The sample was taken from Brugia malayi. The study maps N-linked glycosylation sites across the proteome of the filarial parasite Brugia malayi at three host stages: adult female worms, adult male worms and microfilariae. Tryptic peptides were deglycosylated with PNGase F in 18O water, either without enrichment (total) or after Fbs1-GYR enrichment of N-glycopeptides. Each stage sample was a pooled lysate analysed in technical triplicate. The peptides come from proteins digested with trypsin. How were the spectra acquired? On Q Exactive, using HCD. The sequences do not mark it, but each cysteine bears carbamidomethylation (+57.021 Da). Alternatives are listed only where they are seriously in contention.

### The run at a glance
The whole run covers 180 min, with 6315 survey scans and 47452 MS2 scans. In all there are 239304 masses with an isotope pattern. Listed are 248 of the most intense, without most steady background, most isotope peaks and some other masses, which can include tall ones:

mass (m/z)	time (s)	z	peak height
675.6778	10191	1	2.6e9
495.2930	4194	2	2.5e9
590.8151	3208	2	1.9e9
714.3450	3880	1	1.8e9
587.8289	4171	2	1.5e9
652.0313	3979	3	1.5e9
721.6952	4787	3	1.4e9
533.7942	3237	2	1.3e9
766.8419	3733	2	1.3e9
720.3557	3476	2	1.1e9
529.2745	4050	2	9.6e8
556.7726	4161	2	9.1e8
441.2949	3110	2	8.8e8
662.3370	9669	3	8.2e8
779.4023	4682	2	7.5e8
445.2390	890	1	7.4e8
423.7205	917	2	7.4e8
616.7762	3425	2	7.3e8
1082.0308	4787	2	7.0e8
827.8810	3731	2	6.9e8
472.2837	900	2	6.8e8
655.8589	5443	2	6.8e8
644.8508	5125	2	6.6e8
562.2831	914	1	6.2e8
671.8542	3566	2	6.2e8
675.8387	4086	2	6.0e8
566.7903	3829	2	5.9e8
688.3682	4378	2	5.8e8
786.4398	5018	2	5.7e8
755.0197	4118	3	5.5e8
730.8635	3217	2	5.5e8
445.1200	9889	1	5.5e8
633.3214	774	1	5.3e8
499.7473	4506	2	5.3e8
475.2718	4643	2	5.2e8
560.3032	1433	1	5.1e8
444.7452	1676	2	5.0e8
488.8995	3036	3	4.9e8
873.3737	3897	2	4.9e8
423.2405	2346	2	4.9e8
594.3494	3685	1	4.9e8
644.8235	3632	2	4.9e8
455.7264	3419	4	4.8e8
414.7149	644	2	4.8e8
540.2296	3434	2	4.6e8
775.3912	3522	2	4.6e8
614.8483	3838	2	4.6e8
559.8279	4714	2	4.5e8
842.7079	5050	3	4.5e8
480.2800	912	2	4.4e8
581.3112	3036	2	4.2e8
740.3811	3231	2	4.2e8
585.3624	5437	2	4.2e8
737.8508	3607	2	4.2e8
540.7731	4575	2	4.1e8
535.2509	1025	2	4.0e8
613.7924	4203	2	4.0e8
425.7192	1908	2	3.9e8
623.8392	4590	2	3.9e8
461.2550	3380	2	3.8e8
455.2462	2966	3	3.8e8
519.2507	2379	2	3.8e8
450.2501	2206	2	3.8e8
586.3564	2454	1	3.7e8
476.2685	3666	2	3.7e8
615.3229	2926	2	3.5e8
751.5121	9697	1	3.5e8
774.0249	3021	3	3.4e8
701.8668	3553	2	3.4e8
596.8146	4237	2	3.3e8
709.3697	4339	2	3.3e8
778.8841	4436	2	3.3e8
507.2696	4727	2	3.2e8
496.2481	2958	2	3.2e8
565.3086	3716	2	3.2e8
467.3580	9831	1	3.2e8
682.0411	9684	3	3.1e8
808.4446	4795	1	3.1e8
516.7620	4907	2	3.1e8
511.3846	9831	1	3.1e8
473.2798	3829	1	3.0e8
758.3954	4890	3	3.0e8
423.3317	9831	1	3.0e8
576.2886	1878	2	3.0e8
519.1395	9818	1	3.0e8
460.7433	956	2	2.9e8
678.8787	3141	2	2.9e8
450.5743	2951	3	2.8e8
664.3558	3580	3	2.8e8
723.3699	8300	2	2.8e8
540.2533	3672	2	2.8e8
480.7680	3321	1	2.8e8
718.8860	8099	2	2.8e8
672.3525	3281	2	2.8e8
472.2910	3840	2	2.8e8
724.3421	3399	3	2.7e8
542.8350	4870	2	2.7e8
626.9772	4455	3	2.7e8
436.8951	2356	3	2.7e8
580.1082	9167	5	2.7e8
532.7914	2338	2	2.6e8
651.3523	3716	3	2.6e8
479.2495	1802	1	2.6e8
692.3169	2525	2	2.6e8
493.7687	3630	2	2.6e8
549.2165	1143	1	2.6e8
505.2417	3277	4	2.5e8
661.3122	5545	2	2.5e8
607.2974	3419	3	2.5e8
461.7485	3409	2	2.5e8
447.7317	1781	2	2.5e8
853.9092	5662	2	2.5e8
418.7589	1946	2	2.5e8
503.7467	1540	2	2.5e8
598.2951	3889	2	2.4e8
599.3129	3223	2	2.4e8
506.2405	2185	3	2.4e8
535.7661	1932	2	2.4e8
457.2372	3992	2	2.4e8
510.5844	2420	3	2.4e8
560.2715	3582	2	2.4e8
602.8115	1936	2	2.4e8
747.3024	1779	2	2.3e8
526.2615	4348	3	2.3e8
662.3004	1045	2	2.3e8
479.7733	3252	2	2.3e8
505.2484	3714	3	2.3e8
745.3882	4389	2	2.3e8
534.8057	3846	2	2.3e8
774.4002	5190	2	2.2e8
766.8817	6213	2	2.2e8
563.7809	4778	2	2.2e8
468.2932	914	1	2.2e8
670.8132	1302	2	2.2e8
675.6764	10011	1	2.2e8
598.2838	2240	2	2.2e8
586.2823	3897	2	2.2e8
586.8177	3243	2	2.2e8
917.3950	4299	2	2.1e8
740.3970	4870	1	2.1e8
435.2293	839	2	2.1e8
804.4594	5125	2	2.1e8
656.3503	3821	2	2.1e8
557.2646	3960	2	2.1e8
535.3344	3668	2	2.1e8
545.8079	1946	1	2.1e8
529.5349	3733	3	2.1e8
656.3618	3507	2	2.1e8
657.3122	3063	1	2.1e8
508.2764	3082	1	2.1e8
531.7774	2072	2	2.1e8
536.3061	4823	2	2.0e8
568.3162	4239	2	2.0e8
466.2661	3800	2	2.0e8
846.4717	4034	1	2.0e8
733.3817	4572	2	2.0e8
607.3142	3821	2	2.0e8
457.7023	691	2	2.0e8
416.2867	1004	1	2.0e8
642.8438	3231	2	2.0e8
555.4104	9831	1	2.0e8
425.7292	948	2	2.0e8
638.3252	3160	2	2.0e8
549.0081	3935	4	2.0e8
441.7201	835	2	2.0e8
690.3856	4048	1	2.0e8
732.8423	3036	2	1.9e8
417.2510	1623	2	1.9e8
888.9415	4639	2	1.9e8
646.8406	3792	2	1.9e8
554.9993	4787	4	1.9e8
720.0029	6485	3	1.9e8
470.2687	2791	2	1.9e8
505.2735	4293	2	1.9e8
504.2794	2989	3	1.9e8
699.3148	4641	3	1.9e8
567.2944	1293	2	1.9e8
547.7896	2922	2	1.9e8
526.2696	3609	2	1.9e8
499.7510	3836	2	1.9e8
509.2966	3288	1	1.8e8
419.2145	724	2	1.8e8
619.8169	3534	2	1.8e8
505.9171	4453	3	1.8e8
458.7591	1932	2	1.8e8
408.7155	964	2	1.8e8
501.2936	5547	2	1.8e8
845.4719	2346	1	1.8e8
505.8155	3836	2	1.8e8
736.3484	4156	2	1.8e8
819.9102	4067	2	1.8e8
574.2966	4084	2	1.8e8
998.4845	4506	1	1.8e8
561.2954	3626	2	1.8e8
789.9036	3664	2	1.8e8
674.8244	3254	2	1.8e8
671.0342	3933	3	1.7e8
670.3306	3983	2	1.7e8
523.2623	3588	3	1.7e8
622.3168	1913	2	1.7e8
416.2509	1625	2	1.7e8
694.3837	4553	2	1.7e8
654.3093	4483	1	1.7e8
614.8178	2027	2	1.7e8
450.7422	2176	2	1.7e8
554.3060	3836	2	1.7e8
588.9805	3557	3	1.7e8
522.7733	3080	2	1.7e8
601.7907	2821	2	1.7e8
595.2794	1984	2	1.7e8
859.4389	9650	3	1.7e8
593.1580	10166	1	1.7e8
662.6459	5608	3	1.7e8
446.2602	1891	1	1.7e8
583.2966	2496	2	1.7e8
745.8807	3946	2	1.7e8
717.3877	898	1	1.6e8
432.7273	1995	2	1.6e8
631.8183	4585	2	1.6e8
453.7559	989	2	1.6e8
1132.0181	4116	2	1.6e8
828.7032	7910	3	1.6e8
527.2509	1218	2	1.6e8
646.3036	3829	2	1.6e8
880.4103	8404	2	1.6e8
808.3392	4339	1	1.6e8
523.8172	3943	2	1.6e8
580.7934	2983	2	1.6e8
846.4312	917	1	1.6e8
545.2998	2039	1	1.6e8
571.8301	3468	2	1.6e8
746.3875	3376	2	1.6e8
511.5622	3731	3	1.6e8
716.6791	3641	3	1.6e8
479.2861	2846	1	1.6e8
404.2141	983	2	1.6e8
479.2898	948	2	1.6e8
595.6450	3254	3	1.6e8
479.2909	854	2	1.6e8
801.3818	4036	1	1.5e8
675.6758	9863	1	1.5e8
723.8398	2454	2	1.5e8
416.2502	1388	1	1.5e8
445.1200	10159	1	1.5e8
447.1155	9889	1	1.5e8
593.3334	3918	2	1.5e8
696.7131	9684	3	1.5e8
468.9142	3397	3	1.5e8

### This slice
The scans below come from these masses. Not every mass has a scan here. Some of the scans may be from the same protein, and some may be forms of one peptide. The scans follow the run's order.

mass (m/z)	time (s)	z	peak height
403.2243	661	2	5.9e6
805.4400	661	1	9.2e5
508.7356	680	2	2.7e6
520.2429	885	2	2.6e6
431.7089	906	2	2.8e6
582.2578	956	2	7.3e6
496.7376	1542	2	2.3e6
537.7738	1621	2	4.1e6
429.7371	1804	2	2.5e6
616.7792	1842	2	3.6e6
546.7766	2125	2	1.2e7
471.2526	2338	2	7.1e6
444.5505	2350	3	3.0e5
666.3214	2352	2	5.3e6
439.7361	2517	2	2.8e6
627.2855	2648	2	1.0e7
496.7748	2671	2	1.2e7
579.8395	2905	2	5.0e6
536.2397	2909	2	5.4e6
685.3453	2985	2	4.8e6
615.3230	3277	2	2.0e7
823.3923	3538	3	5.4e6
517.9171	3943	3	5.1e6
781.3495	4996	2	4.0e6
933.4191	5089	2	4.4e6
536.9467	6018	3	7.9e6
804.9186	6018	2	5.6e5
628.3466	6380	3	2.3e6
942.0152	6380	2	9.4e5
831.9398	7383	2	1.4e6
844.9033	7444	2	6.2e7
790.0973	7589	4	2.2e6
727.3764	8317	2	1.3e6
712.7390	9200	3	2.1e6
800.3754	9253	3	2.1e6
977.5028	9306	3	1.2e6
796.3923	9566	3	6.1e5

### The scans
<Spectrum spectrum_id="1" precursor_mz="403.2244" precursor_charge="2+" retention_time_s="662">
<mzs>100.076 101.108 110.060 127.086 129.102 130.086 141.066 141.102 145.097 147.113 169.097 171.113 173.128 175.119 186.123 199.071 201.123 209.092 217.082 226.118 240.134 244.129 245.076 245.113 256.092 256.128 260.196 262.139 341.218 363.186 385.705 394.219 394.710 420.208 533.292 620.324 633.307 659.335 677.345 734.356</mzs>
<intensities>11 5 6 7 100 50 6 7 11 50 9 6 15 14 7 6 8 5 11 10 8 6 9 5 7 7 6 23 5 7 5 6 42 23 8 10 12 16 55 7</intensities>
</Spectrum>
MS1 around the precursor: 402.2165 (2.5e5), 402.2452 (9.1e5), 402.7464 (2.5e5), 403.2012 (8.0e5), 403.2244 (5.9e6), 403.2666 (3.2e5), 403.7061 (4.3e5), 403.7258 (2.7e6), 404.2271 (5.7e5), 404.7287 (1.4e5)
Hits:
1. KGSIGTDK (prob. 99%)
From: 60S ribosomal protein L23a, putative (Bm4425, A0A0J9XPG8)
Peaks accounted for:
101.108 a1
129.102 y1-H2O
130.086 y1-NH3
147.113 y1
169.097 b2-NH3
171.113 internal-IG
173.128 internal-SI-CO
186.123 b2
199.071 internal-TD-H2O
201.123 internal-SI
217.082 internal-TD
244.129 y2-H2O
245.113 y2-NH3
256.128 b3-NH3
262.139 y2
363.186 y3
394.219 precursor-H2O²⁺
394.710 precursor-NH3²⁺
420.208 y4
533.292 y5
620.324 y6
659.335 b7
677.345 y7

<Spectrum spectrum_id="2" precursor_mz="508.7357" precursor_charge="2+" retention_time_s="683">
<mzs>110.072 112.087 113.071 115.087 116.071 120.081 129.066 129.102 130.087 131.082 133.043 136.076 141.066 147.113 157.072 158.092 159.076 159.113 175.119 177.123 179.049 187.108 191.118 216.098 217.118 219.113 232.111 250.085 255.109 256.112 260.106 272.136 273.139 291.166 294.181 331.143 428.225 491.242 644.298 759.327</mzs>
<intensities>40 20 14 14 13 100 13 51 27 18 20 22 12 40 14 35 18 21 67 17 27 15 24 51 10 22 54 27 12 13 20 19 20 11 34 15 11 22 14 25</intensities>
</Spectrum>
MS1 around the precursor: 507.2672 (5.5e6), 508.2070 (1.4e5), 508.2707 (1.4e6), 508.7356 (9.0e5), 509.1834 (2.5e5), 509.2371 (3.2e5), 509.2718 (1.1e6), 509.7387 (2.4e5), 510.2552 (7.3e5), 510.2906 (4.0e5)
Hits:
1. ASVDTDHSGK (prob. 99%)
From: Bm5096 (Bm5096, A0A0K0JHI4)
Peaks accounted for:
110.072 immonium H
129.102 y1-H2O
130.087 y1-NH3
131.082 a2
141.066 b2-H2O
147.113 y1
159.076 b2
187.108 y2-NH3
291.166 y3
428.225 y4
644.298 y6
759.327 y7

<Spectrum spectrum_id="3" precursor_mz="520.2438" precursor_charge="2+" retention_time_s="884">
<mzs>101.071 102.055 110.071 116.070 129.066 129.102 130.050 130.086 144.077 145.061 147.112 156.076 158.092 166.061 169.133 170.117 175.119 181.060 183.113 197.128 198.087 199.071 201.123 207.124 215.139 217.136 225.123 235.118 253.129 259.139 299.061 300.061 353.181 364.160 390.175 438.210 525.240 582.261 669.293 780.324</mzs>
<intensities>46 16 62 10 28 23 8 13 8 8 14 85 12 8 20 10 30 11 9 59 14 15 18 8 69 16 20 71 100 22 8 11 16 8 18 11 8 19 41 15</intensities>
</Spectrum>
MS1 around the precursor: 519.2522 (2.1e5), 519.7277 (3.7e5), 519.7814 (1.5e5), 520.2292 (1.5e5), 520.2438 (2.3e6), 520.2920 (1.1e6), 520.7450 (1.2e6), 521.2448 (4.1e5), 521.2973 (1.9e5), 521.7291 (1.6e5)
Hits:
1. EIQSGSGQPH (prob. 99%)
From: Bm7169, isoform g; Bm7169, isoform h (Bm7169, A0A4E9FUD2)
Peaks accounted for:
101.071 immonium Q
102.055 a1
110.071 immonium H
145.061 internal-SG
156.076 y1
215.139 a2
225.123 b2-H2O
235.118 y2-H2O
253.129 y2
353.181 b3-H2O
364.160 y3-NH3
390.175 y8-H2O²⁺
438.210 y4
525.240 y5
582.261 y6
669.293 y7
780.324 y8-NH3

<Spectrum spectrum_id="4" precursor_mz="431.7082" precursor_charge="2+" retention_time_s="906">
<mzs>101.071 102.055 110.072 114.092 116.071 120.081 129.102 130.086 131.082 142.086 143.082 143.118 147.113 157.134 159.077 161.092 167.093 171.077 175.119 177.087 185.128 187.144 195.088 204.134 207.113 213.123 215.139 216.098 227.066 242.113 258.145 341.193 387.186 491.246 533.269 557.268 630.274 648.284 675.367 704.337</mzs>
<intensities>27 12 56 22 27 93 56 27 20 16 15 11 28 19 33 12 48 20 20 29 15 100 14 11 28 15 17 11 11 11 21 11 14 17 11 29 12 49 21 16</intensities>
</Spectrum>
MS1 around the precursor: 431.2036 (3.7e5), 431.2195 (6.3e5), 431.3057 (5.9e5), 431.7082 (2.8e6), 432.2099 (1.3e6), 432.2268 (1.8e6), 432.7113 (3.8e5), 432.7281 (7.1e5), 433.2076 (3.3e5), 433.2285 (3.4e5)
Hits:
1. TLEDQEK (prob. 35%)
From: Bm4095 (Bm1_17505, A0A1U7F3Q3), if the peptide is right
Peaks accounted for:
101.071 immonium Q
102.055 immonium E
129.102 y1-H2O
130.086 y1-NH3
147.113 y1
187.144 a2
215.139 b2
258.145 y2-H2O
387.186 y3-NH3
630.274 y5-H2O
648.284 y5

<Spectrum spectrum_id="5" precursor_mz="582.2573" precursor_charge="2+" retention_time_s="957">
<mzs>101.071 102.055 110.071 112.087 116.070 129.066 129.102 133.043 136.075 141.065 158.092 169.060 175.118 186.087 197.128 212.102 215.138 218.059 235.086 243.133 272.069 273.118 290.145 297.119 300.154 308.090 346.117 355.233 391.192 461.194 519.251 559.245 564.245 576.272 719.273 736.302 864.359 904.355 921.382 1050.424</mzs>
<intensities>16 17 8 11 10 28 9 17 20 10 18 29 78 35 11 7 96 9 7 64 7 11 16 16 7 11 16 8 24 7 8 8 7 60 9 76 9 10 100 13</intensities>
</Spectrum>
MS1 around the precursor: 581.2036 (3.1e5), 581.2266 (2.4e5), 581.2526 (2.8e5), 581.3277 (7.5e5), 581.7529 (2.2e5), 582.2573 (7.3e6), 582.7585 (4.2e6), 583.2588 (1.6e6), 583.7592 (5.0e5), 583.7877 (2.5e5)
Hits:
1. LEGQCGQTDR (prob. 99%)
From: Bm4095 (Bm1_17505, A0A1U7F3Q3)
Peaks accounted for:
101.071 immonium Q
102.055 immonium E
112.087 immonium R-NH3
133.043 immonium C(cam)
158.092 y1-NH3
175.118 y1
186.087 internal-GQ
215.138 a2
218.059 internal-CG
243.133 b2
273.118 y2-NH3
290.145 y2
300.154 b3
346.117 internal-GQC
391.192 y3
461.194 y8²⁺
519.251 y4
559.245 y5-NH3
576.272 y5
719.273 y6-NH3
736.302 y6
864.359 y7
904.355 y8-NH3
921.382 y8
1050.424 y9

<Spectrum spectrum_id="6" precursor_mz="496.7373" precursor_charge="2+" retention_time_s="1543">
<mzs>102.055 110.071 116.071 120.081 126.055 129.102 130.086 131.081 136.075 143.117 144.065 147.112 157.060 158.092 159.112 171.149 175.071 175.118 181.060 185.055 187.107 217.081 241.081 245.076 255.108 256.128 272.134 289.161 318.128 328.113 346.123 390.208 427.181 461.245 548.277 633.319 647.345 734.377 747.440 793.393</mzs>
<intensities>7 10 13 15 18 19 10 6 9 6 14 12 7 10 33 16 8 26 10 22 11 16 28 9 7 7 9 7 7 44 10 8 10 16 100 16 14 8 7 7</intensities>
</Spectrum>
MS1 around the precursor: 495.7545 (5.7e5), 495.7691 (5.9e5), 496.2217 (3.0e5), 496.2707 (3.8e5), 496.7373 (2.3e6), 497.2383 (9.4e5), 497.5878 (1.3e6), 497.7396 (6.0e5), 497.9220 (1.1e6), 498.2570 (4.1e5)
Hits:
1. (ac)-TDSVSATNR (prob. 99%)
From: Bm7169, isoform g; Bm7169, isoform h (Bm7169, A0A4E9FUD2)
Peaks accounted for:
116.071 a1
144.065 b1
158.092 y1-NH3
159.112 internal-SV-CO
175.118 y1
187.107 internal-SV
241.081 b2-H2O
272.134 y2-NH3
289.161 y2
318.128 a3
328.113 b3-H2O
346.123 b3
390.208 y3
427.181 b4-H2O
461.245 y4
548.277 y5
647.345 y6
734.377 y7

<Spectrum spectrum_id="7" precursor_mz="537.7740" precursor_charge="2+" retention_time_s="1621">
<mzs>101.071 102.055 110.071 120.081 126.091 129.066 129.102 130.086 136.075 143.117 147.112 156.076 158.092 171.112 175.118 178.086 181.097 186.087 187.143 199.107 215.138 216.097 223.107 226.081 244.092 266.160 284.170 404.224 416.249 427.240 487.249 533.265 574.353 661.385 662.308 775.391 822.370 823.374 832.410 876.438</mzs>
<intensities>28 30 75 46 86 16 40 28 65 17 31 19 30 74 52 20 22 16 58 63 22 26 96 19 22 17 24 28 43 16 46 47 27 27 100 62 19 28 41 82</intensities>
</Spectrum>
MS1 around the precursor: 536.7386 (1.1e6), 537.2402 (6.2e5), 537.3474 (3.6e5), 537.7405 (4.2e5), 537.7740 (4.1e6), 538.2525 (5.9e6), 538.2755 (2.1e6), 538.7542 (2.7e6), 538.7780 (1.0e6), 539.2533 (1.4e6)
Hits:
1. TPTIEETQR (prob. 99%)
From: Bm7169, isoform g; Bm7169, isoform h (Bm7169, A0A4E9FUD2)
Peaks accounted for:
101.071 immonium Q
102.055 immonium E
158.092 y1-NH3
171.112 a2
175.118 y1
181.097 b2-H2O
199.107 b2
404.224 y3
487.249 y8²⁺
533.265 y4
662.308 y5
775.391 y6
876.438 y7

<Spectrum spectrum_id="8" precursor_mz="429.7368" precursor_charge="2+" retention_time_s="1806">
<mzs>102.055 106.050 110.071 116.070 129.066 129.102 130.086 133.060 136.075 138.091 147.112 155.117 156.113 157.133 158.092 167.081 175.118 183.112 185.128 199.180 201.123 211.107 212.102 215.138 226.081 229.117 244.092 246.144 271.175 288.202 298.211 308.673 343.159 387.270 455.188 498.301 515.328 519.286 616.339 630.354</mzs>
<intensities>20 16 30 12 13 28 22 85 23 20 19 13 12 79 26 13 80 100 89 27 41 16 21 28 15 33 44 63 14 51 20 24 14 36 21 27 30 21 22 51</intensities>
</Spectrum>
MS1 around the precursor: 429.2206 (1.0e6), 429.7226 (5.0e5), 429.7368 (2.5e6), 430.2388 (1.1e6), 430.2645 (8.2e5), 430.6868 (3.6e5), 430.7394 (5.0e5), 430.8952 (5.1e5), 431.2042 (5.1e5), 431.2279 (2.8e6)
Hits:
1. EVDQVIR (prob. 95%)
From: Bm7169, isoform g; Bm7169, isoform h (Bm7169, A0A4E9FUD2)
Peaks accounted for:
102.055 a1
158.092 y1-NH3
175.118 y1
201.123 a2
211.107 b2-H2O
229.117 b2
271.175 y2-NH3
288.202 y2
343.159 internal-VDQ
387.270 y3
498.301 y4-NH3
515.328 y4
630.354 y5

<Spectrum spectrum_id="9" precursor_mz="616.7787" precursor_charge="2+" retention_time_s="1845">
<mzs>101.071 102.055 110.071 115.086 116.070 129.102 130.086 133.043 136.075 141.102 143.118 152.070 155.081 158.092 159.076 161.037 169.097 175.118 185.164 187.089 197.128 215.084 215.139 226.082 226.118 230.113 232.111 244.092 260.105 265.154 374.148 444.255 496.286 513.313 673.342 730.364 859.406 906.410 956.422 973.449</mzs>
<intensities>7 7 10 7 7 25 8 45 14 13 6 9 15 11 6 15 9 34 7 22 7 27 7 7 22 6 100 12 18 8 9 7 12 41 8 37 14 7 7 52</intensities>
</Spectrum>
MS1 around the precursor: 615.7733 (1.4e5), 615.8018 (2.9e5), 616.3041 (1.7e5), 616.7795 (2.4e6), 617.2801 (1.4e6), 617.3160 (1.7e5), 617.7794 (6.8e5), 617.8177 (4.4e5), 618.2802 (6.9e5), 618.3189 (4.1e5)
Hits:
1. CVNEGCPGALR (prob. 99%)
From: Bm7169, isoform g; Bm7169, isoform h (Bm7169, A0A4E9FUD2)
Peaks accounted for:
102.055 immonium E
133.043 a1
155.081 internal-PG
158.092 y1-NH3
175.118 y1
226.082 internal-NE-H2O
226.118 internal-PGA
232.111 a2
244.092 internal-NE
260.105 b2
374.148 b3
496.286 y5-NH3
513.313 y5
673.342 y6
730.364 y7
859.406 y8
956.422 y9-NH3
973.449 y9

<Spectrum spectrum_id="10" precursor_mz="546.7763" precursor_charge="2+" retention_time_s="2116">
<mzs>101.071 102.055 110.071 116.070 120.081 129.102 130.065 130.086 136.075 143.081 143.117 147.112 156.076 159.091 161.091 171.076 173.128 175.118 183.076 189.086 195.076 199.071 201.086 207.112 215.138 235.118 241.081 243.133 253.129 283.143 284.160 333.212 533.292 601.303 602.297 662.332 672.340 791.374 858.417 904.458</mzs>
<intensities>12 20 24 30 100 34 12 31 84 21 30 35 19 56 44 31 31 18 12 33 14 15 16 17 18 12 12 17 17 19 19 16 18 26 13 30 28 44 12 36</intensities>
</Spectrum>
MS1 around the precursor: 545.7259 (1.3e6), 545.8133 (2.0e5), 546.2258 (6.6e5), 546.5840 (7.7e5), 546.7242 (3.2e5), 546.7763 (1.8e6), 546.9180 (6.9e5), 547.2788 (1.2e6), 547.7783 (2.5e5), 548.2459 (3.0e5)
Hits:
1. TSLEEAESVK (prob. 99%)
From: Bm7169, isoform g; Bm7169, isoform h (Bm7169, A0A4E9FUD2)
Peaks accounted for:
102.055 immonium E
129.102 y1-H2O
130.086 y1-NH3
147.112 y1
161.091 a2
171.076 b2-H2O
189.086 b2
284.160 b3-H2O
333.212 y3
533.292 y5
662.332 y6
791.374 y7
904.458 y8

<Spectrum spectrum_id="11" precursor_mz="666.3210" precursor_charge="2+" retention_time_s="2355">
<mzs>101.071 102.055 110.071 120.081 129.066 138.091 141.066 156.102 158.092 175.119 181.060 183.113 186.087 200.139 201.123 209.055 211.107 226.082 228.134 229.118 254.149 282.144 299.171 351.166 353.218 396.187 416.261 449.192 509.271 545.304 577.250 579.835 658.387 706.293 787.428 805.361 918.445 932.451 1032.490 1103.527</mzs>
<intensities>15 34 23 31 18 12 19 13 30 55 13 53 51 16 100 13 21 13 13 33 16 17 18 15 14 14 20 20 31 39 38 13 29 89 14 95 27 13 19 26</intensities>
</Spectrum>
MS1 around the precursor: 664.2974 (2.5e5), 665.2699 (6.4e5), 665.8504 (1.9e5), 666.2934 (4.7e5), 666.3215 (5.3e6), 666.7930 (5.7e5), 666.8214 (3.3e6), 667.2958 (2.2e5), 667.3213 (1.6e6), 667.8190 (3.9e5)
Hits:
1. EVANLVEQCNR (prob. 99%)
From: Bm7169, isoform g; Bm7169, isoform h (Bm7169, A0A4E9FUD2)
Peaks accounted for:
101.071 immonium Q
102.055 a1
158.092 y1-NH3
175.119 y1
186.087 internal-AN
200.139 internal-NL-CO
201.123 a2
211.107 b2-H2O
228.134 internal-NL
229.118 b2
282.144 b3-H2O
299.171 internal-ANL
396.187 b4-H2O
449.192 y3
509.271 b5-H2O
577.250 y4
706.293 y5
805.361 y6
918.445 y7
1032.490 y8
1103.527 y9
Another precursor seems to contribute: NYQHEIEQIR/2 at m/z 665.33, with y3 416.261, y4 545.304, y5 658.387, y6 787.428

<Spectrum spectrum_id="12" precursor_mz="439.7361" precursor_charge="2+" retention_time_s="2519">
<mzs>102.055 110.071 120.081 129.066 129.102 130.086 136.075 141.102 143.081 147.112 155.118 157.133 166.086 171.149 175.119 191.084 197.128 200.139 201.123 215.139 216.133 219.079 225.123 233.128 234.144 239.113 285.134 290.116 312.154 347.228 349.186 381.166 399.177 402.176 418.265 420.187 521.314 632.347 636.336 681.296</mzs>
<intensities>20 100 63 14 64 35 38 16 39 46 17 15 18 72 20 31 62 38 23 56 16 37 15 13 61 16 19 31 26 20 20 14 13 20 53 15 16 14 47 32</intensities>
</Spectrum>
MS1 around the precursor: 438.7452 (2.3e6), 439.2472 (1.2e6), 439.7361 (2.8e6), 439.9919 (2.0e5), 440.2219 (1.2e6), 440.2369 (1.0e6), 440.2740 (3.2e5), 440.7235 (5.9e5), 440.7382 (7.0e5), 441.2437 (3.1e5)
Hits:
1. ELSMALSK (prob. 95%)
From: Bm5096 (Bm5096, A0A0K0JHI4)
Peaks accounted for:
102.055 a1
129.102 y1-H2O
130.086 y1-NH3
147.112 y1
201.123 y4-NH3²⁺
215.139 a2
216.133 y2-H2O
225.123 b2-H2O
234.144 y2
290.116 internal-SMA
312.154 b3-H2O
347.228 y3
418.265 y4
636.336 y6

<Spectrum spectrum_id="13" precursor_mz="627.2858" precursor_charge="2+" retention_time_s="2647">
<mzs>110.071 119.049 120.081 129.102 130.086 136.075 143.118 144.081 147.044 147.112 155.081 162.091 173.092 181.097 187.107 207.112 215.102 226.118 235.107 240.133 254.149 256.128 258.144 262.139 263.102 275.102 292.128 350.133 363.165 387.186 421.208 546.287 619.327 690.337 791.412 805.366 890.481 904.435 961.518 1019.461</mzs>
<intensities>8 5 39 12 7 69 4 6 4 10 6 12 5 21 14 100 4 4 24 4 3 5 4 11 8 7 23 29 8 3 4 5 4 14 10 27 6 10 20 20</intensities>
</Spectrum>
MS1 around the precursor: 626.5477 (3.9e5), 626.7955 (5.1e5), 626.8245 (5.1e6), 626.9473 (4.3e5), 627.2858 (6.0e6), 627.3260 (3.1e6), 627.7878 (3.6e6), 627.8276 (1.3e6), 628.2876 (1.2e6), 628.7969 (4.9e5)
Hits:
1. SFDVDGSGNIDK (prob. 99%)
From: Bm5096 (Bm5096, A0A0K0JHI4)
Peaks accounted for:
120.081 immonium F
129.102 y1-H2O
130.086 y1-NH3
147.112 y1
187.107 internal-DV-CO
207.112 a2
215.102 internal-DV
235.107 b2
262.139 y2
263.102 internal-FD
350.133 b3
546.287 y5
690.337 y7
805.366 y8
904.435 y9
1019.461 y10

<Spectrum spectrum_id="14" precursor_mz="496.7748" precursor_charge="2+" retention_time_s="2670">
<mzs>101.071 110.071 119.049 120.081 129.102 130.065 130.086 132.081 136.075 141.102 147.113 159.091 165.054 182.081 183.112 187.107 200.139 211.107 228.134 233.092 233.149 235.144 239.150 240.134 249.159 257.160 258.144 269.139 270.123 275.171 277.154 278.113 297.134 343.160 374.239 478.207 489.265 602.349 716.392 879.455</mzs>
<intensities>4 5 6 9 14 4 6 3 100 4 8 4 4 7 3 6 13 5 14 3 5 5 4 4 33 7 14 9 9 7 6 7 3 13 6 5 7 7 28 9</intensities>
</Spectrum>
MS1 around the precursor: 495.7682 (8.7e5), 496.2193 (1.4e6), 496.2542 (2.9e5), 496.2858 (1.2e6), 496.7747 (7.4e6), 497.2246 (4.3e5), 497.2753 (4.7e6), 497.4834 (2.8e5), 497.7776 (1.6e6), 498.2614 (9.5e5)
Hits:
1. LYNIDVQK (prob. 99%)
From: 60S ribosomal protein L23a, putative (Bm4425, A0A0J9XPG8)
Peaks accounted for:
101.071 immonium Q
129.102 y1-H2O
130.086 y1-NH3
136.075 immonium Y
147.113 y1
200.139 internal-NI-CO
228.134 internal-NI
249.159 a2
257.160 y2-H2O
258.144 y2-NH3
275.171 y2
277.154 b2
278.113 internal-YN
343.160 internal-NID
374.239 y3
489.265 y4
602.349 y5
716.392 y6
879.455 y7

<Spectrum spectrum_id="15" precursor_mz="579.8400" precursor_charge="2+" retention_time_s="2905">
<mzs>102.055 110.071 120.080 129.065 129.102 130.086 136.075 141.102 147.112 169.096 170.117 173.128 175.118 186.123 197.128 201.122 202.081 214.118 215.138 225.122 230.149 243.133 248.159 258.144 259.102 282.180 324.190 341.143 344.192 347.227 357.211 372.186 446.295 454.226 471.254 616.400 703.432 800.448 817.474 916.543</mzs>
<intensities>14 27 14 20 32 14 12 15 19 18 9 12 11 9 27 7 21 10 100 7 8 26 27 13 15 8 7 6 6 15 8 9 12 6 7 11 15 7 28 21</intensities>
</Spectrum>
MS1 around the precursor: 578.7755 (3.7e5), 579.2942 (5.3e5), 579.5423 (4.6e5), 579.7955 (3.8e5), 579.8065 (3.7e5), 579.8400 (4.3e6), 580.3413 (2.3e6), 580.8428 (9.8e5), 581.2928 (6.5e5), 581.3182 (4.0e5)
Hits:
1. EIVNSGIVVTK (prob. 99%)
From: Bm7169, isoform g; Bm7169, isoform h (Bm7169, A0A4E9FUD2)
Peaks accounted for:
102.055 a1
129.102 y1-H2O
130.086 y1-NH3
147.112 y1
173.128 internal-VT-CO
186.123 internal-VN-CO
201.122 internal-VT
202.081 internal-NS
214.118 internal-VN
215.138 a2
225.122 b2-H2O
230.149 y2-H2O
243.133 b2
248.159 y2
258.144 internal-SGI
259.102 internal-NSG
324.190 b3-H2O
347.227 y3
357.211 internal-SGIV
372.186 internal-NSGI
446.295 y4
616.400 y6
703.432 y7
800.448 y8-NH3
817.474 y8
916.543 y9

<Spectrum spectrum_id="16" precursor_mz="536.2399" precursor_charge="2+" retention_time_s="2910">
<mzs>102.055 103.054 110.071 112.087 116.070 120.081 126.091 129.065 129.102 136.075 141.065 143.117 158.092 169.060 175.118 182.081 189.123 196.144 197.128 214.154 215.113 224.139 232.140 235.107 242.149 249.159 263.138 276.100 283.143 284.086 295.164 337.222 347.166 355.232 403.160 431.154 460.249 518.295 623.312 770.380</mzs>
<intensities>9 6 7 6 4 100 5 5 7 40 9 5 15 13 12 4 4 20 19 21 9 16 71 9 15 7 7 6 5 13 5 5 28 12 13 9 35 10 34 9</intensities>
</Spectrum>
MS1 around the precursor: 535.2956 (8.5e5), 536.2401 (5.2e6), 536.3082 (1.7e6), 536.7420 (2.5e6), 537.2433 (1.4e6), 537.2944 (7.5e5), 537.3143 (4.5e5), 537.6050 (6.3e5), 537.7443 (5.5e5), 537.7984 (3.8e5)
Hits:
1. EGDFYIDGR (prob. 99%)
From: Bm4095 (Bm1_17505, A0A1U7F3Q3)
Peaks accounted for:
102.055 a1
112.087 immonium R-NH3
120.081 immonium F
136.075 immonium Y
158.092 y1-NH3
169.060 b2-H2O
175.118 y1
215.113 y2-NH3
232.140 y2
284.086 b3-H2O
347.166 y3
431.154 b4-H2O
460.249 y4
623.312 y5
770.380 y6

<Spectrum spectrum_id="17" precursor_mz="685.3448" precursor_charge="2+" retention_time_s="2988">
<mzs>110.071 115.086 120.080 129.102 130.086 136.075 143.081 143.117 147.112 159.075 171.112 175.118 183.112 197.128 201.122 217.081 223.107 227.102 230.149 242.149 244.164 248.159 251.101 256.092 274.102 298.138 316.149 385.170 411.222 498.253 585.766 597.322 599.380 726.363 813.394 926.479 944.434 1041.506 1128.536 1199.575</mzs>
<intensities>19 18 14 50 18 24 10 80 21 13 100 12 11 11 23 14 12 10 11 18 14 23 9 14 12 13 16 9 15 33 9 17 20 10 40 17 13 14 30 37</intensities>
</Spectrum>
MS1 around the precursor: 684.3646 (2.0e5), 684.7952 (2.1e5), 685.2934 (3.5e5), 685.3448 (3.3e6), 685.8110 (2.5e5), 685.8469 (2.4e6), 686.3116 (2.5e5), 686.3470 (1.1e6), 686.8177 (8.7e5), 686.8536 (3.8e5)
Hits:
1. VAASDLSEVSYTK (prob. 99%)
From: Bm7169, isoform g; Bm7169, isoform h (Bm7169, A0A4E9FUD2)
Peaks accounted for:
115.086 internal-AA-CO
129.102 y1-H2O
130.086 y1-NH3
136.075 immonium Y
143.081 internal-AA
143.117 a2
147.112 y1
159.075 internal-AS
171.112 b2
183.112 internal-LS-H2O
201.122 internal-LS
217.081 internal-SE
223.107 internal-SY-CO
230.149 y2-H2O
242.149 b3
248.159 y2
251.101 internal-SY
256.092 internal-ASD-H2O
274.102 internal-ASD
298.138 internal-SDL-H2O
316.149 internal-SDL
411.222 y3
498.253 y4
597.322 y5
726.363 y6
813.394 y7
926.479 y8
1041.506 y9
1128.536 y10
1199.575 y11

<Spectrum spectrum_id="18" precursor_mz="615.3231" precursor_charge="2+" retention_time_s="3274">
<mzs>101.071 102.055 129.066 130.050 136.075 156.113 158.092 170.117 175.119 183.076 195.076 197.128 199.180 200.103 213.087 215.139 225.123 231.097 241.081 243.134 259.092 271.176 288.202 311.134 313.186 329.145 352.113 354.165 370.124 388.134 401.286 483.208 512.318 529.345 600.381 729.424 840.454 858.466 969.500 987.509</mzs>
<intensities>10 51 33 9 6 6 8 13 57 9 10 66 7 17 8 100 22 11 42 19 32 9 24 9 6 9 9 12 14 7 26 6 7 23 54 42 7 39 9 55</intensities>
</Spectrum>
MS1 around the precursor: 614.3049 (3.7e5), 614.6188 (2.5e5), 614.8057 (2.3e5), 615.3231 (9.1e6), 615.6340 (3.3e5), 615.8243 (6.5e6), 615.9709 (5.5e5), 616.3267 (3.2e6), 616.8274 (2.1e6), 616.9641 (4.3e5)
Hits:
1. EIEEEAQLIR (prob. 99%)
From: RRM domain-containing protein (Bm2265, A0A4E9FHQ5)
Peaks accounted for:
101.071 immonium Q
102.055 a1
158.092 y1-NH3
175.119 y1
200.103 internal-AQ
215.139 a2
225.123 b2-H2O
231.097 internal-EE-CO
241.081 internal-EE-H2O
243.134 b2
259.092 internal-EE
271.176 y2-NH3
288.202 y2
311.134 internal-EAQ-H2O
313.186 internal-AQL
329.145 internal-EAQ
354.165 b3-H2O
370.124 internal-EEE-H2O
388.134 internal-EEE
401.286 y3
483.208 b4-H2O
512.318 y4-NH3
529.345 y4
600.381 y5
729.424 y6
840.454 y7-H2O
858.466 y7
969.500 y8-H2O
987.509 y8

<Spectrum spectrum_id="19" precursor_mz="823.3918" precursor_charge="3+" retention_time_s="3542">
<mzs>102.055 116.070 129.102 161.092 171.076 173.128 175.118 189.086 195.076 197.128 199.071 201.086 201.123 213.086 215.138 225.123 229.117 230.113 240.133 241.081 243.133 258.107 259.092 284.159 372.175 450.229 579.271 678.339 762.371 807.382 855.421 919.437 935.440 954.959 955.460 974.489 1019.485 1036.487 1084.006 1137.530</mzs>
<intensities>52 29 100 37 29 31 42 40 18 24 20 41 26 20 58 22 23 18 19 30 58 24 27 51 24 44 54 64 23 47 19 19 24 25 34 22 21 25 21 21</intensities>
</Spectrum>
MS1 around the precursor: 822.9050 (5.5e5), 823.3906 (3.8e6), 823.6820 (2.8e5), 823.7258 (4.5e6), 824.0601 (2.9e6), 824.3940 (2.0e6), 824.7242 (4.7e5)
Hits:
1. TSLEEAESVKQETTQEVETSSR (prob. 99%)
From: Bm7169, isoform g; Bm7169, isoform h (Bm7169, A0A4E9FUD2)
Peaks accounted for:
102.055 immonium E
161.092 a2
171.076 b2-H2O
173.128 internal-SL-CO
175.118 y1
189.086 b2
201.086 internal-EA
201.123 internal-SL
215.138 internal-LE-CO
225.123 internal-LE-H2O
229.117 internal-EV
230.113 internal-TQ
241.081 internal-EE-H2O
243.133 internal-LE
258.107 internal-QE
259.092 internal-EE
284.159 b3-H2O
372.175 internal-LEE
450.229 y4
579.271 y5
678.339 y6
807.382 y7
919.437 y16²⁺
935.440 y8
954.959 y17²⁺
955.460 y17²⁺ iso1
1019.485 y18²⁺
1036.487 y9
1084.006 y19²⁺
1137.530 y10

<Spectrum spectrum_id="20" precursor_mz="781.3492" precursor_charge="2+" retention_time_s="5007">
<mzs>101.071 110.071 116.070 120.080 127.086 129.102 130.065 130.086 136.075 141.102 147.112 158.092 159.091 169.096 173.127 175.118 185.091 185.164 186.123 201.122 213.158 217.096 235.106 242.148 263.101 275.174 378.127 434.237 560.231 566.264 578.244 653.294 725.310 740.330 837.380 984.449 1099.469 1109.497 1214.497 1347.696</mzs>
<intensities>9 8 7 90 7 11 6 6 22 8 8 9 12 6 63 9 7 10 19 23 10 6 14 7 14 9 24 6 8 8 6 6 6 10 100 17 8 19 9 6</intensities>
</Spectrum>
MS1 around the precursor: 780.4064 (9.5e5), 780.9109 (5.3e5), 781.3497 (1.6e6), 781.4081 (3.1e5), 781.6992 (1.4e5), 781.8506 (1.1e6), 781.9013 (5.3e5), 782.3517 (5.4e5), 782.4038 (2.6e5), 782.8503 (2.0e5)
Hits:
1. SLFDDFPSSGGYGGR (prob. 99%)
From: Bm4095 (Bm1_17505, A0A1U7F3Q3)
Peaks accounted for:
120.080 immonium F
136.075 immonium Y
158.092 y1-NH3
173.127 a2
175.118 y1
185.091 internal-PS
201.122 b2
235.106 internal-FD-CO
263.101 internal-FD
378.127 internal-FDD
560.231 b5-H2O
566.264 y6
578.244 b5
653.294 y7
725.310 b6
740.330 y8
837.380 y9
984.449 y10
1099.469 y11
1214.497 y12

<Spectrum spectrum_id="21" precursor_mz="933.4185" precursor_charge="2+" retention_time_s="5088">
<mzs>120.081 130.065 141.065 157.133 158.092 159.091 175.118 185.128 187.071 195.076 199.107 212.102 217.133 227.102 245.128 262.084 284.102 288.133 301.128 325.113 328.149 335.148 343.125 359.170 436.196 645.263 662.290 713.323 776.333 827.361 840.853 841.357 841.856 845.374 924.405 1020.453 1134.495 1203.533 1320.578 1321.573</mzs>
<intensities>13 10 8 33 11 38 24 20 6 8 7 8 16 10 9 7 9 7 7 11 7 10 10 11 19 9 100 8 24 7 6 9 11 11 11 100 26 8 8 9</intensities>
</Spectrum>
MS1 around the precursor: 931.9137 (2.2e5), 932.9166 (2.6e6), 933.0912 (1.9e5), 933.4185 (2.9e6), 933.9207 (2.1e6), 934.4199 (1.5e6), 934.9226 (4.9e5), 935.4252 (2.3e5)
Hits:
1. ALSN(deam)GTWNPFNPETCR as its M+1 isotope (prob. 90%)
From: Bm5096 (Bm5096, A0A0K0JHI4)
Peaks accounted for:
120.081 immonium F
157.133 a2
158.092 y1-NH3
159.091 immonium W
175.118 y1
185.128 b2
199.107 internal-PE-CO
212.102 internal-NP
217.133 internal-PF-CO
227.102 internal-PE
245.128 internal-PF
262.084 internal-TC
288.133 internal-TW
301.128 internal-WN
328.149 internal-PET
335.148 y2
359.170 internal-NPF
436.196 y3
645.263 y5-NH3
662.290 y5
713.323 b7-H2O
776.333 y6
827.361 b8-H2O
840.853 y14²⁺
841.357 y14²⁺ iso1
841.856 y14²⁺ iso2
845.374 b8
924.405 precursor-NH3²⁺
1020.453 y8
1134.495 y9
1203.533 b11
1320.578 y10
1321.573 y10 iso1

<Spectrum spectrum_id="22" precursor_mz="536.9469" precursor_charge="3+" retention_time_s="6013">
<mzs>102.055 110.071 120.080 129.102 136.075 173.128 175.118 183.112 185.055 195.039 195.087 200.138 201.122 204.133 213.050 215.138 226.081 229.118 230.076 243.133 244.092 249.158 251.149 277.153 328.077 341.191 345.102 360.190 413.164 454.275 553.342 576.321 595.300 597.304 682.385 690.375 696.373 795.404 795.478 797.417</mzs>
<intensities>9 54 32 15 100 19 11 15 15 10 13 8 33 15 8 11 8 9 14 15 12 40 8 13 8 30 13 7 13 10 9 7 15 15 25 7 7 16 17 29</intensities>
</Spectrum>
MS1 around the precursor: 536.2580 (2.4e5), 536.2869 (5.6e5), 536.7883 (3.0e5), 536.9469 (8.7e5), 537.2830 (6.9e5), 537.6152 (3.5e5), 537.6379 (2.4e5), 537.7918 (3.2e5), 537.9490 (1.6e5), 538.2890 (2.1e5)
Hits:
1. DNDLENIIEVIHGK (prob. 99%)
From: type I protein arginine methyltransferase (bma-prmt-1, A0A0H5RZE2)
Peaks accounted for:
102.055 immonium E
110.071 immonium H
129.102 y1-H2O
204.133 y2
213.050 b2-NH3
230.076 b2
328.077 b3-NH3
341.191 y3
345.102 b3
454.275 y4
553.342 y5
576.321 y10²⁺
682.385 y6
690.375 y12²⁺

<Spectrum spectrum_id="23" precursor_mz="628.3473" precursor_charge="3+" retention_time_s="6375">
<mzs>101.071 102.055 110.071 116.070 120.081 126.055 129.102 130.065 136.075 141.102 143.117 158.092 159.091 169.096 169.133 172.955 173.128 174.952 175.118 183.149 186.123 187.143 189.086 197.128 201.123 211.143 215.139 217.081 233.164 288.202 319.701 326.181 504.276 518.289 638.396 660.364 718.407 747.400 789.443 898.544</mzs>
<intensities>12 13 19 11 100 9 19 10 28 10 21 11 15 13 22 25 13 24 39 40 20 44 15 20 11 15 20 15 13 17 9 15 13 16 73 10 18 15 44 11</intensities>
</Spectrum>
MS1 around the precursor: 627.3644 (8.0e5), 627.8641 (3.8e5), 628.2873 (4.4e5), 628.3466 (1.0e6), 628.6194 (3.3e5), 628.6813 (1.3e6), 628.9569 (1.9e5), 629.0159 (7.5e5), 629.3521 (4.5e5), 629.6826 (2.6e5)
Hits:
1. SESETQPLIFLPVVPAR (prob. 90%)
From: Bm7169, isoform g; Bm7169, isoform h (Bm7169, A0A4E9FUD2)
Peaks accounted for:
101.071 immonium Q
102.055 immonium E
120.081 immonium F
158.092 y1-NH3
175.118 y1
189.086 a2
217.081 b2
319.701 y6²⁺
326.181 y3-NH3
638.396 y6
898.544 y8

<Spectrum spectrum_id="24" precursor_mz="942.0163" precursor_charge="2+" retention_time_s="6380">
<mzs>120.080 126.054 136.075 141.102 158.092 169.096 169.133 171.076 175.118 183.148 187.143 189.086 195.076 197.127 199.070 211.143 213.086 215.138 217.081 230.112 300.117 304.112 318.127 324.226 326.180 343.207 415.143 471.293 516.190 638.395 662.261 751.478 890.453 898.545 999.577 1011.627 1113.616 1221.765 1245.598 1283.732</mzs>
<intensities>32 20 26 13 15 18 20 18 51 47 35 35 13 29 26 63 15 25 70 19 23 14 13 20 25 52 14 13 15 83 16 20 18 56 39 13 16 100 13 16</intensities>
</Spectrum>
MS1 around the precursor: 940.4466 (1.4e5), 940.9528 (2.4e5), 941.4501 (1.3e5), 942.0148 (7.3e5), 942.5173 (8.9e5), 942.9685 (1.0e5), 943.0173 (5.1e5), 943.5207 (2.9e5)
The same neutral mass as scan 23, at another charge and at about the same time. The peaks in common include scan 23's b2, y1, y6 and y8.
Hits:
1. SESETQPLIFLPVVPAR (prob. 99%)
From: Bm7169, isoform g; Bm7169, isoform h (Bm7169, A0A4E9FUD2)
Peaks accounted for:
120.080 immonium F
141.102 internal-PA-CO
158.092 y1-NH3
169.096 internal-PA
169.133 internal-PV-CO
175.118 y1
183.148 internal-PL-CO
189.086 a2
197.127 internal-PV
199.070 b2-H2O
211.143 internal-PL
217.081 b2
230.112 internal-TQ
300.117 internal-SET-H2O
304.112 b3
318.127 internal-SET
324.226 internal-PLI
326.180 y3-NH3
343.207 y3
415.143 b4-H2O
471.293 internal-PLIF
516.190 b5-H2O
638.395 y6
662.261 b6
751.478 y7
898.545 y8
1011.627 y9
1221.765 y11

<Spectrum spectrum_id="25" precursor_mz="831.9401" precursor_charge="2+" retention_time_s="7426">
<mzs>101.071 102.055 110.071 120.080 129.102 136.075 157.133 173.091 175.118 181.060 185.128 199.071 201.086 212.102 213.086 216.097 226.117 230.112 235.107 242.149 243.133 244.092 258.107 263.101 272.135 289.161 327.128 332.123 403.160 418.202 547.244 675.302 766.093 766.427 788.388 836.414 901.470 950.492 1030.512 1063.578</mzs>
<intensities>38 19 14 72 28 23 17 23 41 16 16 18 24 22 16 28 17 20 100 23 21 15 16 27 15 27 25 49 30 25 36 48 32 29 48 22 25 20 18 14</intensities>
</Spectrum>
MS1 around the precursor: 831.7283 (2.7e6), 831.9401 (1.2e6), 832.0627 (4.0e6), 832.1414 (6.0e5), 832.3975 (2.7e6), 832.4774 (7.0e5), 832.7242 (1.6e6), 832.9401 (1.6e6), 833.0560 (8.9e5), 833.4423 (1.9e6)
Hits:
1. EAVQTALALDESLFR (prob. 90%)
From: RRM domain-containing protein (Bm2265, A0A4E9FHQ5)
Peaks accounted for:
101.071 immonium Q
102.055 a1
120.080 immonium F
173.091 a2
175.118 y1
201.086 b2
950.492 y8
1063.578 y9
Another precursor seems to contribute: DFSALESQLQDTQELLQEENR/3 at m/z 831.73, with b2 263.101, y2 289.161, y3 418.202, y4 547.244, y5 675.302, y6 788.388, y7 901.470, y8 1030.512

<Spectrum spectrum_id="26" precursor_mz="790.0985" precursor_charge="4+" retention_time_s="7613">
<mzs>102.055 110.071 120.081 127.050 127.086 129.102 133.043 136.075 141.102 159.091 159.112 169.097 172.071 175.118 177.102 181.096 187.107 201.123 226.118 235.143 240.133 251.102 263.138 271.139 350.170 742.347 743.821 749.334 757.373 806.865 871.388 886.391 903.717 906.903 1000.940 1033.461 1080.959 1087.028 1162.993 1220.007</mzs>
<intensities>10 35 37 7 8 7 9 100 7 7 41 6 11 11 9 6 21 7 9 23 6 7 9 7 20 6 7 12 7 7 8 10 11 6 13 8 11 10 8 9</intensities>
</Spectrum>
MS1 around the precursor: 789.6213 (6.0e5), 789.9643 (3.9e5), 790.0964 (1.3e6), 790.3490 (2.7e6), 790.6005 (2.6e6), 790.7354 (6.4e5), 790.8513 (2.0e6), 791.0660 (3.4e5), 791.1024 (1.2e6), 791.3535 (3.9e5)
Hits:
1. SVYVGNVDYCSTAEELEAHFHGCGSVNR (prob. 99%)
From: RRM domain-containing protein (Bm2265, A0A4E9FHQ5)
Peaks accounted for:
102.055 immonium E
110.071 immonium H
120.081 immonium F
133.043 immonium C(cam)
136.075 immonium Y
159.112 a2
169.097 b2-H2O
172.071 internal-GN
175.118 y1
187.107 b2
235.143 internal-VY-CO
263.138 internal-VY
271.139 internal-VGN
350.170 b3
742.347 y13²⁺
749.334 y7
806.865 y14²⁺
871.388 y15²⁺
886.391 y8
903.717 y24³⁺
906.903 y16²⁺
1000.940 y18²⁺
1033.461 y9
1080.959 y19²⁺
1220.007 y21²⁺

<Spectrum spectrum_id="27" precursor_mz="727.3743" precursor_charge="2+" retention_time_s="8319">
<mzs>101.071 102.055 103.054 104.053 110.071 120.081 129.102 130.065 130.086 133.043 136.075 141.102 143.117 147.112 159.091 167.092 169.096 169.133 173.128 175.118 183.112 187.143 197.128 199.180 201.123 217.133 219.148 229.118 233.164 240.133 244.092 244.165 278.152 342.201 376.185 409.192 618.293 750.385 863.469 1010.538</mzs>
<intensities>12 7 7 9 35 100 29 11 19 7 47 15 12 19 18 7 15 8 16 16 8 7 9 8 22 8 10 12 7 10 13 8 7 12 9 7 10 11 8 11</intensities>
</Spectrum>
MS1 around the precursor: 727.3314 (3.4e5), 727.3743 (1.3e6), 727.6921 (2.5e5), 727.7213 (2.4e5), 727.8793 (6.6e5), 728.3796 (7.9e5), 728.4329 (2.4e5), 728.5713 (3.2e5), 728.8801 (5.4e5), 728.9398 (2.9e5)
Hits:
1. LSDQFIDLLMMK (prob. 99%)
From: Bm5096 (Bm5096, A0A0K0JHI4)
Peaks accounted for:
101.071 immonium Q
104.053 immonium M
120.081 immonium F
129.102 y1-H2O
130.086 y1-NH3
147.112 y1
173.128 a2
183.112 b2-H2O
201.123 b2
278.152 y2
342.201 internal-IDL
376.185 internal-FID
409.192 y3
750.385 y6
863.469 y7
1010.538 y8

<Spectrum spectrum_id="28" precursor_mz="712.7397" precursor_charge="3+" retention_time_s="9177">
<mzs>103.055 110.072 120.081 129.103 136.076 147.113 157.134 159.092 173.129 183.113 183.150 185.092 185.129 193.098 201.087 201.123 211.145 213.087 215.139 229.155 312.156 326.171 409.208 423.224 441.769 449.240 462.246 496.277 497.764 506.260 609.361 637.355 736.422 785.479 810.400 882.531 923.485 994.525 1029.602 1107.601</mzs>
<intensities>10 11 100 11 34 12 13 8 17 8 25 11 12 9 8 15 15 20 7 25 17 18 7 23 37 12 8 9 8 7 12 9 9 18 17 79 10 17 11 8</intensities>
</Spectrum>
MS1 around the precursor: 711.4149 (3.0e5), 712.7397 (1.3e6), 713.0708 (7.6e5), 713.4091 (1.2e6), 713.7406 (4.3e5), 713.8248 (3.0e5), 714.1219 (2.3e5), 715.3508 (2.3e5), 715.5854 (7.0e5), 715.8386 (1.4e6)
Hits:
1. LAAENPDVLALFPPLDTLVK (prob. 90%)
From: Bm7169, isoform g; Bm7169, isoform h (Bm7169, A0A4E9FUD2)
Peaks accounted for:
120.081 immonium F
129.103 y1-H2O
147.113 y1
157.134 a2
183.150 internal-PL-CO
185.092 internal-PD-CO
185.129 b2
201.087 internal-AE
211.145 internal-PL
213.087 internal-PD
215.139 internal-TL
229.155 y2-NH3
312.156 internal-PDV
326.171 internal-PLD
423.224 internal-PPLD
441.769 y8²⁺
496.277 internal-PDVLA
609.361 internal-PDVLAL
637.355 internal-PPLDTL
785.479 y7
810.400 b8
882.531 y8
923.485 b9
994.525 b10
1029.602 y9
1107.601 b11

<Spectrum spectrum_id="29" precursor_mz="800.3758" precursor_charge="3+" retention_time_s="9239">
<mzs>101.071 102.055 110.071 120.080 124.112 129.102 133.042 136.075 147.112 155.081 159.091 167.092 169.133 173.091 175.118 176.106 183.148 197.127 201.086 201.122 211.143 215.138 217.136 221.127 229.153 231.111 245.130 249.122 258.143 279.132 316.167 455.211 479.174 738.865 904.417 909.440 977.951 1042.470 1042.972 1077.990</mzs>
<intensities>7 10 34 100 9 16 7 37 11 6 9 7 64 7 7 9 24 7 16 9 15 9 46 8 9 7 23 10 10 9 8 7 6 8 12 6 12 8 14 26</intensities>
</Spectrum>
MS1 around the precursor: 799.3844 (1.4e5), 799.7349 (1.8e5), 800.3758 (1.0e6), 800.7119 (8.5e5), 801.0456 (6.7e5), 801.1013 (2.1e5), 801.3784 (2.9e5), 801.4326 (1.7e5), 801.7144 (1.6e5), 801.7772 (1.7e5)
Hits:
1. LMAEFTDDPLEDLYSHFVEK (prob. 90%)
From: Bm7169, isoform g; Bm7169, isoform h (Bm7169, A0A4E9FUD2)
Peaks accounted for:
102.055 immonium E
110.071 immonium H
120.080 immonium F
129.102 y1-H2O
136.075 immonium Y
147.112 y1
173.091 internal-AE-CO
183.148 internal-PL-CO
201.086 internal-AE
211.143 internal-PL
217.136 a2
221.127 internal-FT-CO
231.111 internal-FT-H2O
245.130 b2
249.122 internal-FT
258.143 y2-H2O
316.167 b3
455.211 internal-DPLE
479.174 internal-FTDD
738.865 y12²⁺
904.417 y15²⁺
909.440 y7
977.951 y16²⁺
1042.470 y17²⁺
1042.972 y17²⁺ iso1
1077.990 y18²⁺

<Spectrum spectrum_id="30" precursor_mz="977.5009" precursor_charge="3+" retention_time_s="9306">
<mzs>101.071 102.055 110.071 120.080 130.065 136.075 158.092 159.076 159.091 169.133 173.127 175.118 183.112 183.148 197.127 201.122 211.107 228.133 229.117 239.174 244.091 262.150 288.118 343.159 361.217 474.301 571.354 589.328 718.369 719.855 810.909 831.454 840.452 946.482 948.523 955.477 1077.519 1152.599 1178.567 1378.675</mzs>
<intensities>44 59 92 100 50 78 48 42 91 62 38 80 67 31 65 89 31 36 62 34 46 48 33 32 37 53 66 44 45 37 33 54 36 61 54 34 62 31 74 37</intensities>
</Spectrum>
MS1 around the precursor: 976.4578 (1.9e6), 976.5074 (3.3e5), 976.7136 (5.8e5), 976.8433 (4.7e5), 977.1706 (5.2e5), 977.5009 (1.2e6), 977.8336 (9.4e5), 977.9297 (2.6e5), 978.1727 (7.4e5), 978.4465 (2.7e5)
Hits:
1. EVDQVIRDPVTGEISLTMDLEDLVSR as its M+1 isotope (prob. 99%)
From: Bm7169, isoform g; Bm7169, isoform h (Bm7169, A0A4E9FUD2)
Peaks accounted for:
101.071 immonium Q
102.055 a1
158.092 y1-NH3
159.076 internal-TG
169.133 internal-PV-CO
175.118 y1
197.127 internal-PV
201.122 a2
211.107 b2-H2O
228.133 internal-QV
229.117 b2
244.091 internal-DQ
262.150 y2
288.118 internal-TGE
343.159 internal-VDQ
361.217 y3
474.301 y4
589.328 y5
718.369 y6
719.855 b13²⁺
810.909 y14²⁺
831.454 y7
840.452 b7
946.482 y8
955.477 b8
1077.519 y9
1178.567 y10
1378.675 y12

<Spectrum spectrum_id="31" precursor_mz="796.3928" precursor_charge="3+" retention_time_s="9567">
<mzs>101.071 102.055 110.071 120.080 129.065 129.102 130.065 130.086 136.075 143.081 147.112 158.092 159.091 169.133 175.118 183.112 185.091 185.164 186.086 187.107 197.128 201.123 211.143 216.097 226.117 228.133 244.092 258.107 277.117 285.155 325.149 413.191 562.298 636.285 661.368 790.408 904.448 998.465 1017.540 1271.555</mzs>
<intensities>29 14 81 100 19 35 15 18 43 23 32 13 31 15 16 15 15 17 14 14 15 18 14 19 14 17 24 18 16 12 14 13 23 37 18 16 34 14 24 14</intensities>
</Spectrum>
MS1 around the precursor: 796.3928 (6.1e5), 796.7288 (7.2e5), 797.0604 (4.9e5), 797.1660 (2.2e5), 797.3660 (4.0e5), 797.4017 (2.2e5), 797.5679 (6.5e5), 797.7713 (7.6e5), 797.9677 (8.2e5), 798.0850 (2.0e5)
Hits:
1. NTQEFHQLASDVINEVNAMVK (prob. 90%)
From: DOMON domain containing protein (Bm7969, A0A4E9FF15)
Peaks accounted for:
101.071 immonium Q
102.055 immonium E
110.071 immonium H
120.080 immonium F
129.102 y1-H2O
130.086 y1-NH3
147.112 y1
158.092 internal-NA-CO
186.086 internal-NA
216.097 b2
228.133 internal-IN
244.092 internal-NE
258.107 internal-QE
277.117 internal-EF
285.155 internal-VNA
413.191 internal-FHQ
562.298 y5
636.285 b11²⁺
661.368 y6
790.408 y7
904.448 y8
998.465 b8
1017.540 y9
1271.555 b11

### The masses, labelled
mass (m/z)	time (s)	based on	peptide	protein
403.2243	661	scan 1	KGSIGTDK	60S ribosomal protein L23a, putative (A0A0J9XPG8)
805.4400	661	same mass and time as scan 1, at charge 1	KGSIGTDK	60S ribosomal protein L23a, putative (A0A0J9XPG8)
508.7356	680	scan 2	ASVDTDHSGK	Bm5096 (A0A0K0JHI4)
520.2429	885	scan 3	EIQSGSGQPH	Bm7169, isoform g; Bm7169, isoform h (A0A4E9FUD2)
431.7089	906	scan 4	TLEDQEK (only a guess)	Bm4095 (A0A1U7F3Q3), if the peptide is right
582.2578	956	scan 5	LEGQCGQTDR	Bm4095 (A0A1U7F3Q3)
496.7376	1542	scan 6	(ac)-TDSVSATNR	Bm7169, isoform g; Bm7169, isoform h (A0A4E9FUD2)
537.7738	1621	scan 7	TPTIEETQR	Bm7169, isoform g; Bm7169, isoform h (A0A4E9FUD2)
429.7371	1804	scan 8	EVDQVIR	Bm7169, isoform g; Bm7169, isoform h (A0A4E9FUD2)
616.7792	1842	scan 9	CVNEGCPGALR	Bm7169, isoform g; Bm7169, isoform h (A0A4E9FUD2)
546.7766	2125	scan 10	TSLEEAESVK	Bm7169, isoform g; Bm7169, isoform h (A0A4E9FUD2)
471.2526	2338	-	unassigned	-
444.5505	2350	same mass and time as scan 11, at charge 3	EVANLVEQCNR	Bm7169, isoform g; Bm7169, isoform h (A0A4E9FUD2)
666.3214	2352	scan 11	EVANLVEQCNR	Bm7169, isoform g; Bm7169, isoform h (A0A4E9FUD2)
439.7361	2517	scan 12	ELSMALSK	Bm5096 (A0A0K0JHI4)
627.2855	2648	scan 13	SFDVDGSGNIDK	Bm5096 (A0A0K0JHI4)
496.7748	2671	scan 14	LYNIDVQK	60S ribosomal protein L23a, putative (A0A0J9XPG8)
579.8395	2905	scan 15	EIVNSGIVVTK	Bm7169, isoform g; Bm7169, isoform h (A0A4E9FUD2)
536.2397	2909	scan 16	EGDFYIDGR	Bm4095 (A0A1U7F3Q3)
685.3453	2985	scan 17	VAASDLSEVSYTK	Bm7169, isoform g; Bm7169, isoform h (A0A4E9FUD2)
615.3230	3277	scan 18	EIEEEAQLIR	RRM domain-containing protein (A0A4E9FHQ5)
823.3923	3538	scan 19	TSLEEAESVKQETTQEVETSSR	Bm7169, isoform g; Bm7169, isoform h (A0A4E9FUD2)
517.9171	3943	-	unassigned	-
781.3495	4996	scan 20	SLFDDFPSSGGYGGR	Bm4095 (A0A1U7F3Q3)
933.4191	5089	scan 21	ALSN(deam)GTWNPFNPETCR as its M+1 isotope	Bm5096 (A0A0K0JHI4)
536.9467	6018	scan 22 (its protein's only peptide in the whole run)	DNDLENIIEVIHGK	bma-prmt-1 (rests on one peptide)
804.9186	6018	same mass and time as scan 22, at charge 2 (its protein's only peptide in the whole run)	DNDLENIIEVIHGK	bma-prmt-1 (rests on one peptide)
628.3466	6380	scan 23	SESETQPLIFLPVVPAR	Bm7169, isoform g; Bm7169, isoform h (A0A4E9FUD2)
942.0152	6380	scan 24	SESETQPLIFLPVVPAR	Bm7169, isoform g; Bm7169, isoform h (A0A4E9FUD2)
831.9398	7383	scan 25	EAVQTALALDESLFR	RRM domain-containing protein (A0A4E9FHQ5)
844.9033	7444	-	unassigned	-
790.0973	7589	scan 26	SVYVGNVDYCSTAEELEAHFHGCGSVNR	RRM domain-containing protein (A0A4E9FHQ5)
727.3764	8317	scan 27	LSDQFIDLLMMK	Bm5096 (A0A0K0JHI4)
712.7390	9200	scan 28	LAAENPDVLALFPPLDTLVK	Bm7169, isoform g; Bm7169, isoform h (A0A4E9FUD2)
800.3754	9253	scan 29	LMAEFTDDPLEDLYSHFVEK	Bm7169, isoform g; Bm7169, isoform h (A0A4E9FUD2)
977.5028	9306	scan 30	EVDQVIRDPVTGEISLTMDLEDLVSR as its M+1 isotope	Bm7169, isoform g; Bm7169, isoform h (A0A4E9FUD2)
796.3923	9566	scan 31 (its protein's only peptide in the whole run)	NTQEFHQLASDVINEVNAMVK	DOMON domain containing protein (A0A4E9FF15) (rests on one peptide)

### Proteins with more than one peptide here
- Scans 1 and 14: 2 peptides of 60S ribosomal protein L23a, putative (Bm4425, A0A0J9XPG8). These scans cover residues 9-16 and 124-131 of its 164 residues.
- Scans 2, 12, 13, 21 and 27: 5 peptides of Bm5096 (Bm5096, A0A0K0JHI4). These scans cover residues 13-22, 31-46, 81-92, 94-101 and 106-117 of its 172 residues.
- Scans 3, 6, 7, 8, 9, 10, 11, 15, 17, 19, 23, 24, 28, 29 and 30: 14 peptides of Bm7169, isoform g; Bm7169, isoform h (Bm7169, A0A4E9FUD2). These scans cover residues 2-10, 127-152, 182-194, 197-207, 244-283, 642-652, 667-676, 752-762, 789-805, 993-1001 and 1084-1105 of its 1176 residues.
- Scans 5, 16 and 20: 3 peptides of Bm4095 (Bm1_17505, A0A1U7F3Q3). These scans cover residues 134-143, 208-216 and 367-381 of its 408 residues. Scan 4 may belong here too.
- Scans 18, 25 and 26: 3 peptides of RRM domain-containing protein (Bm2265, A0A4E9FHQ5). These scans cover residues 84-93, 128-155 and 179-193 of its 250 residues.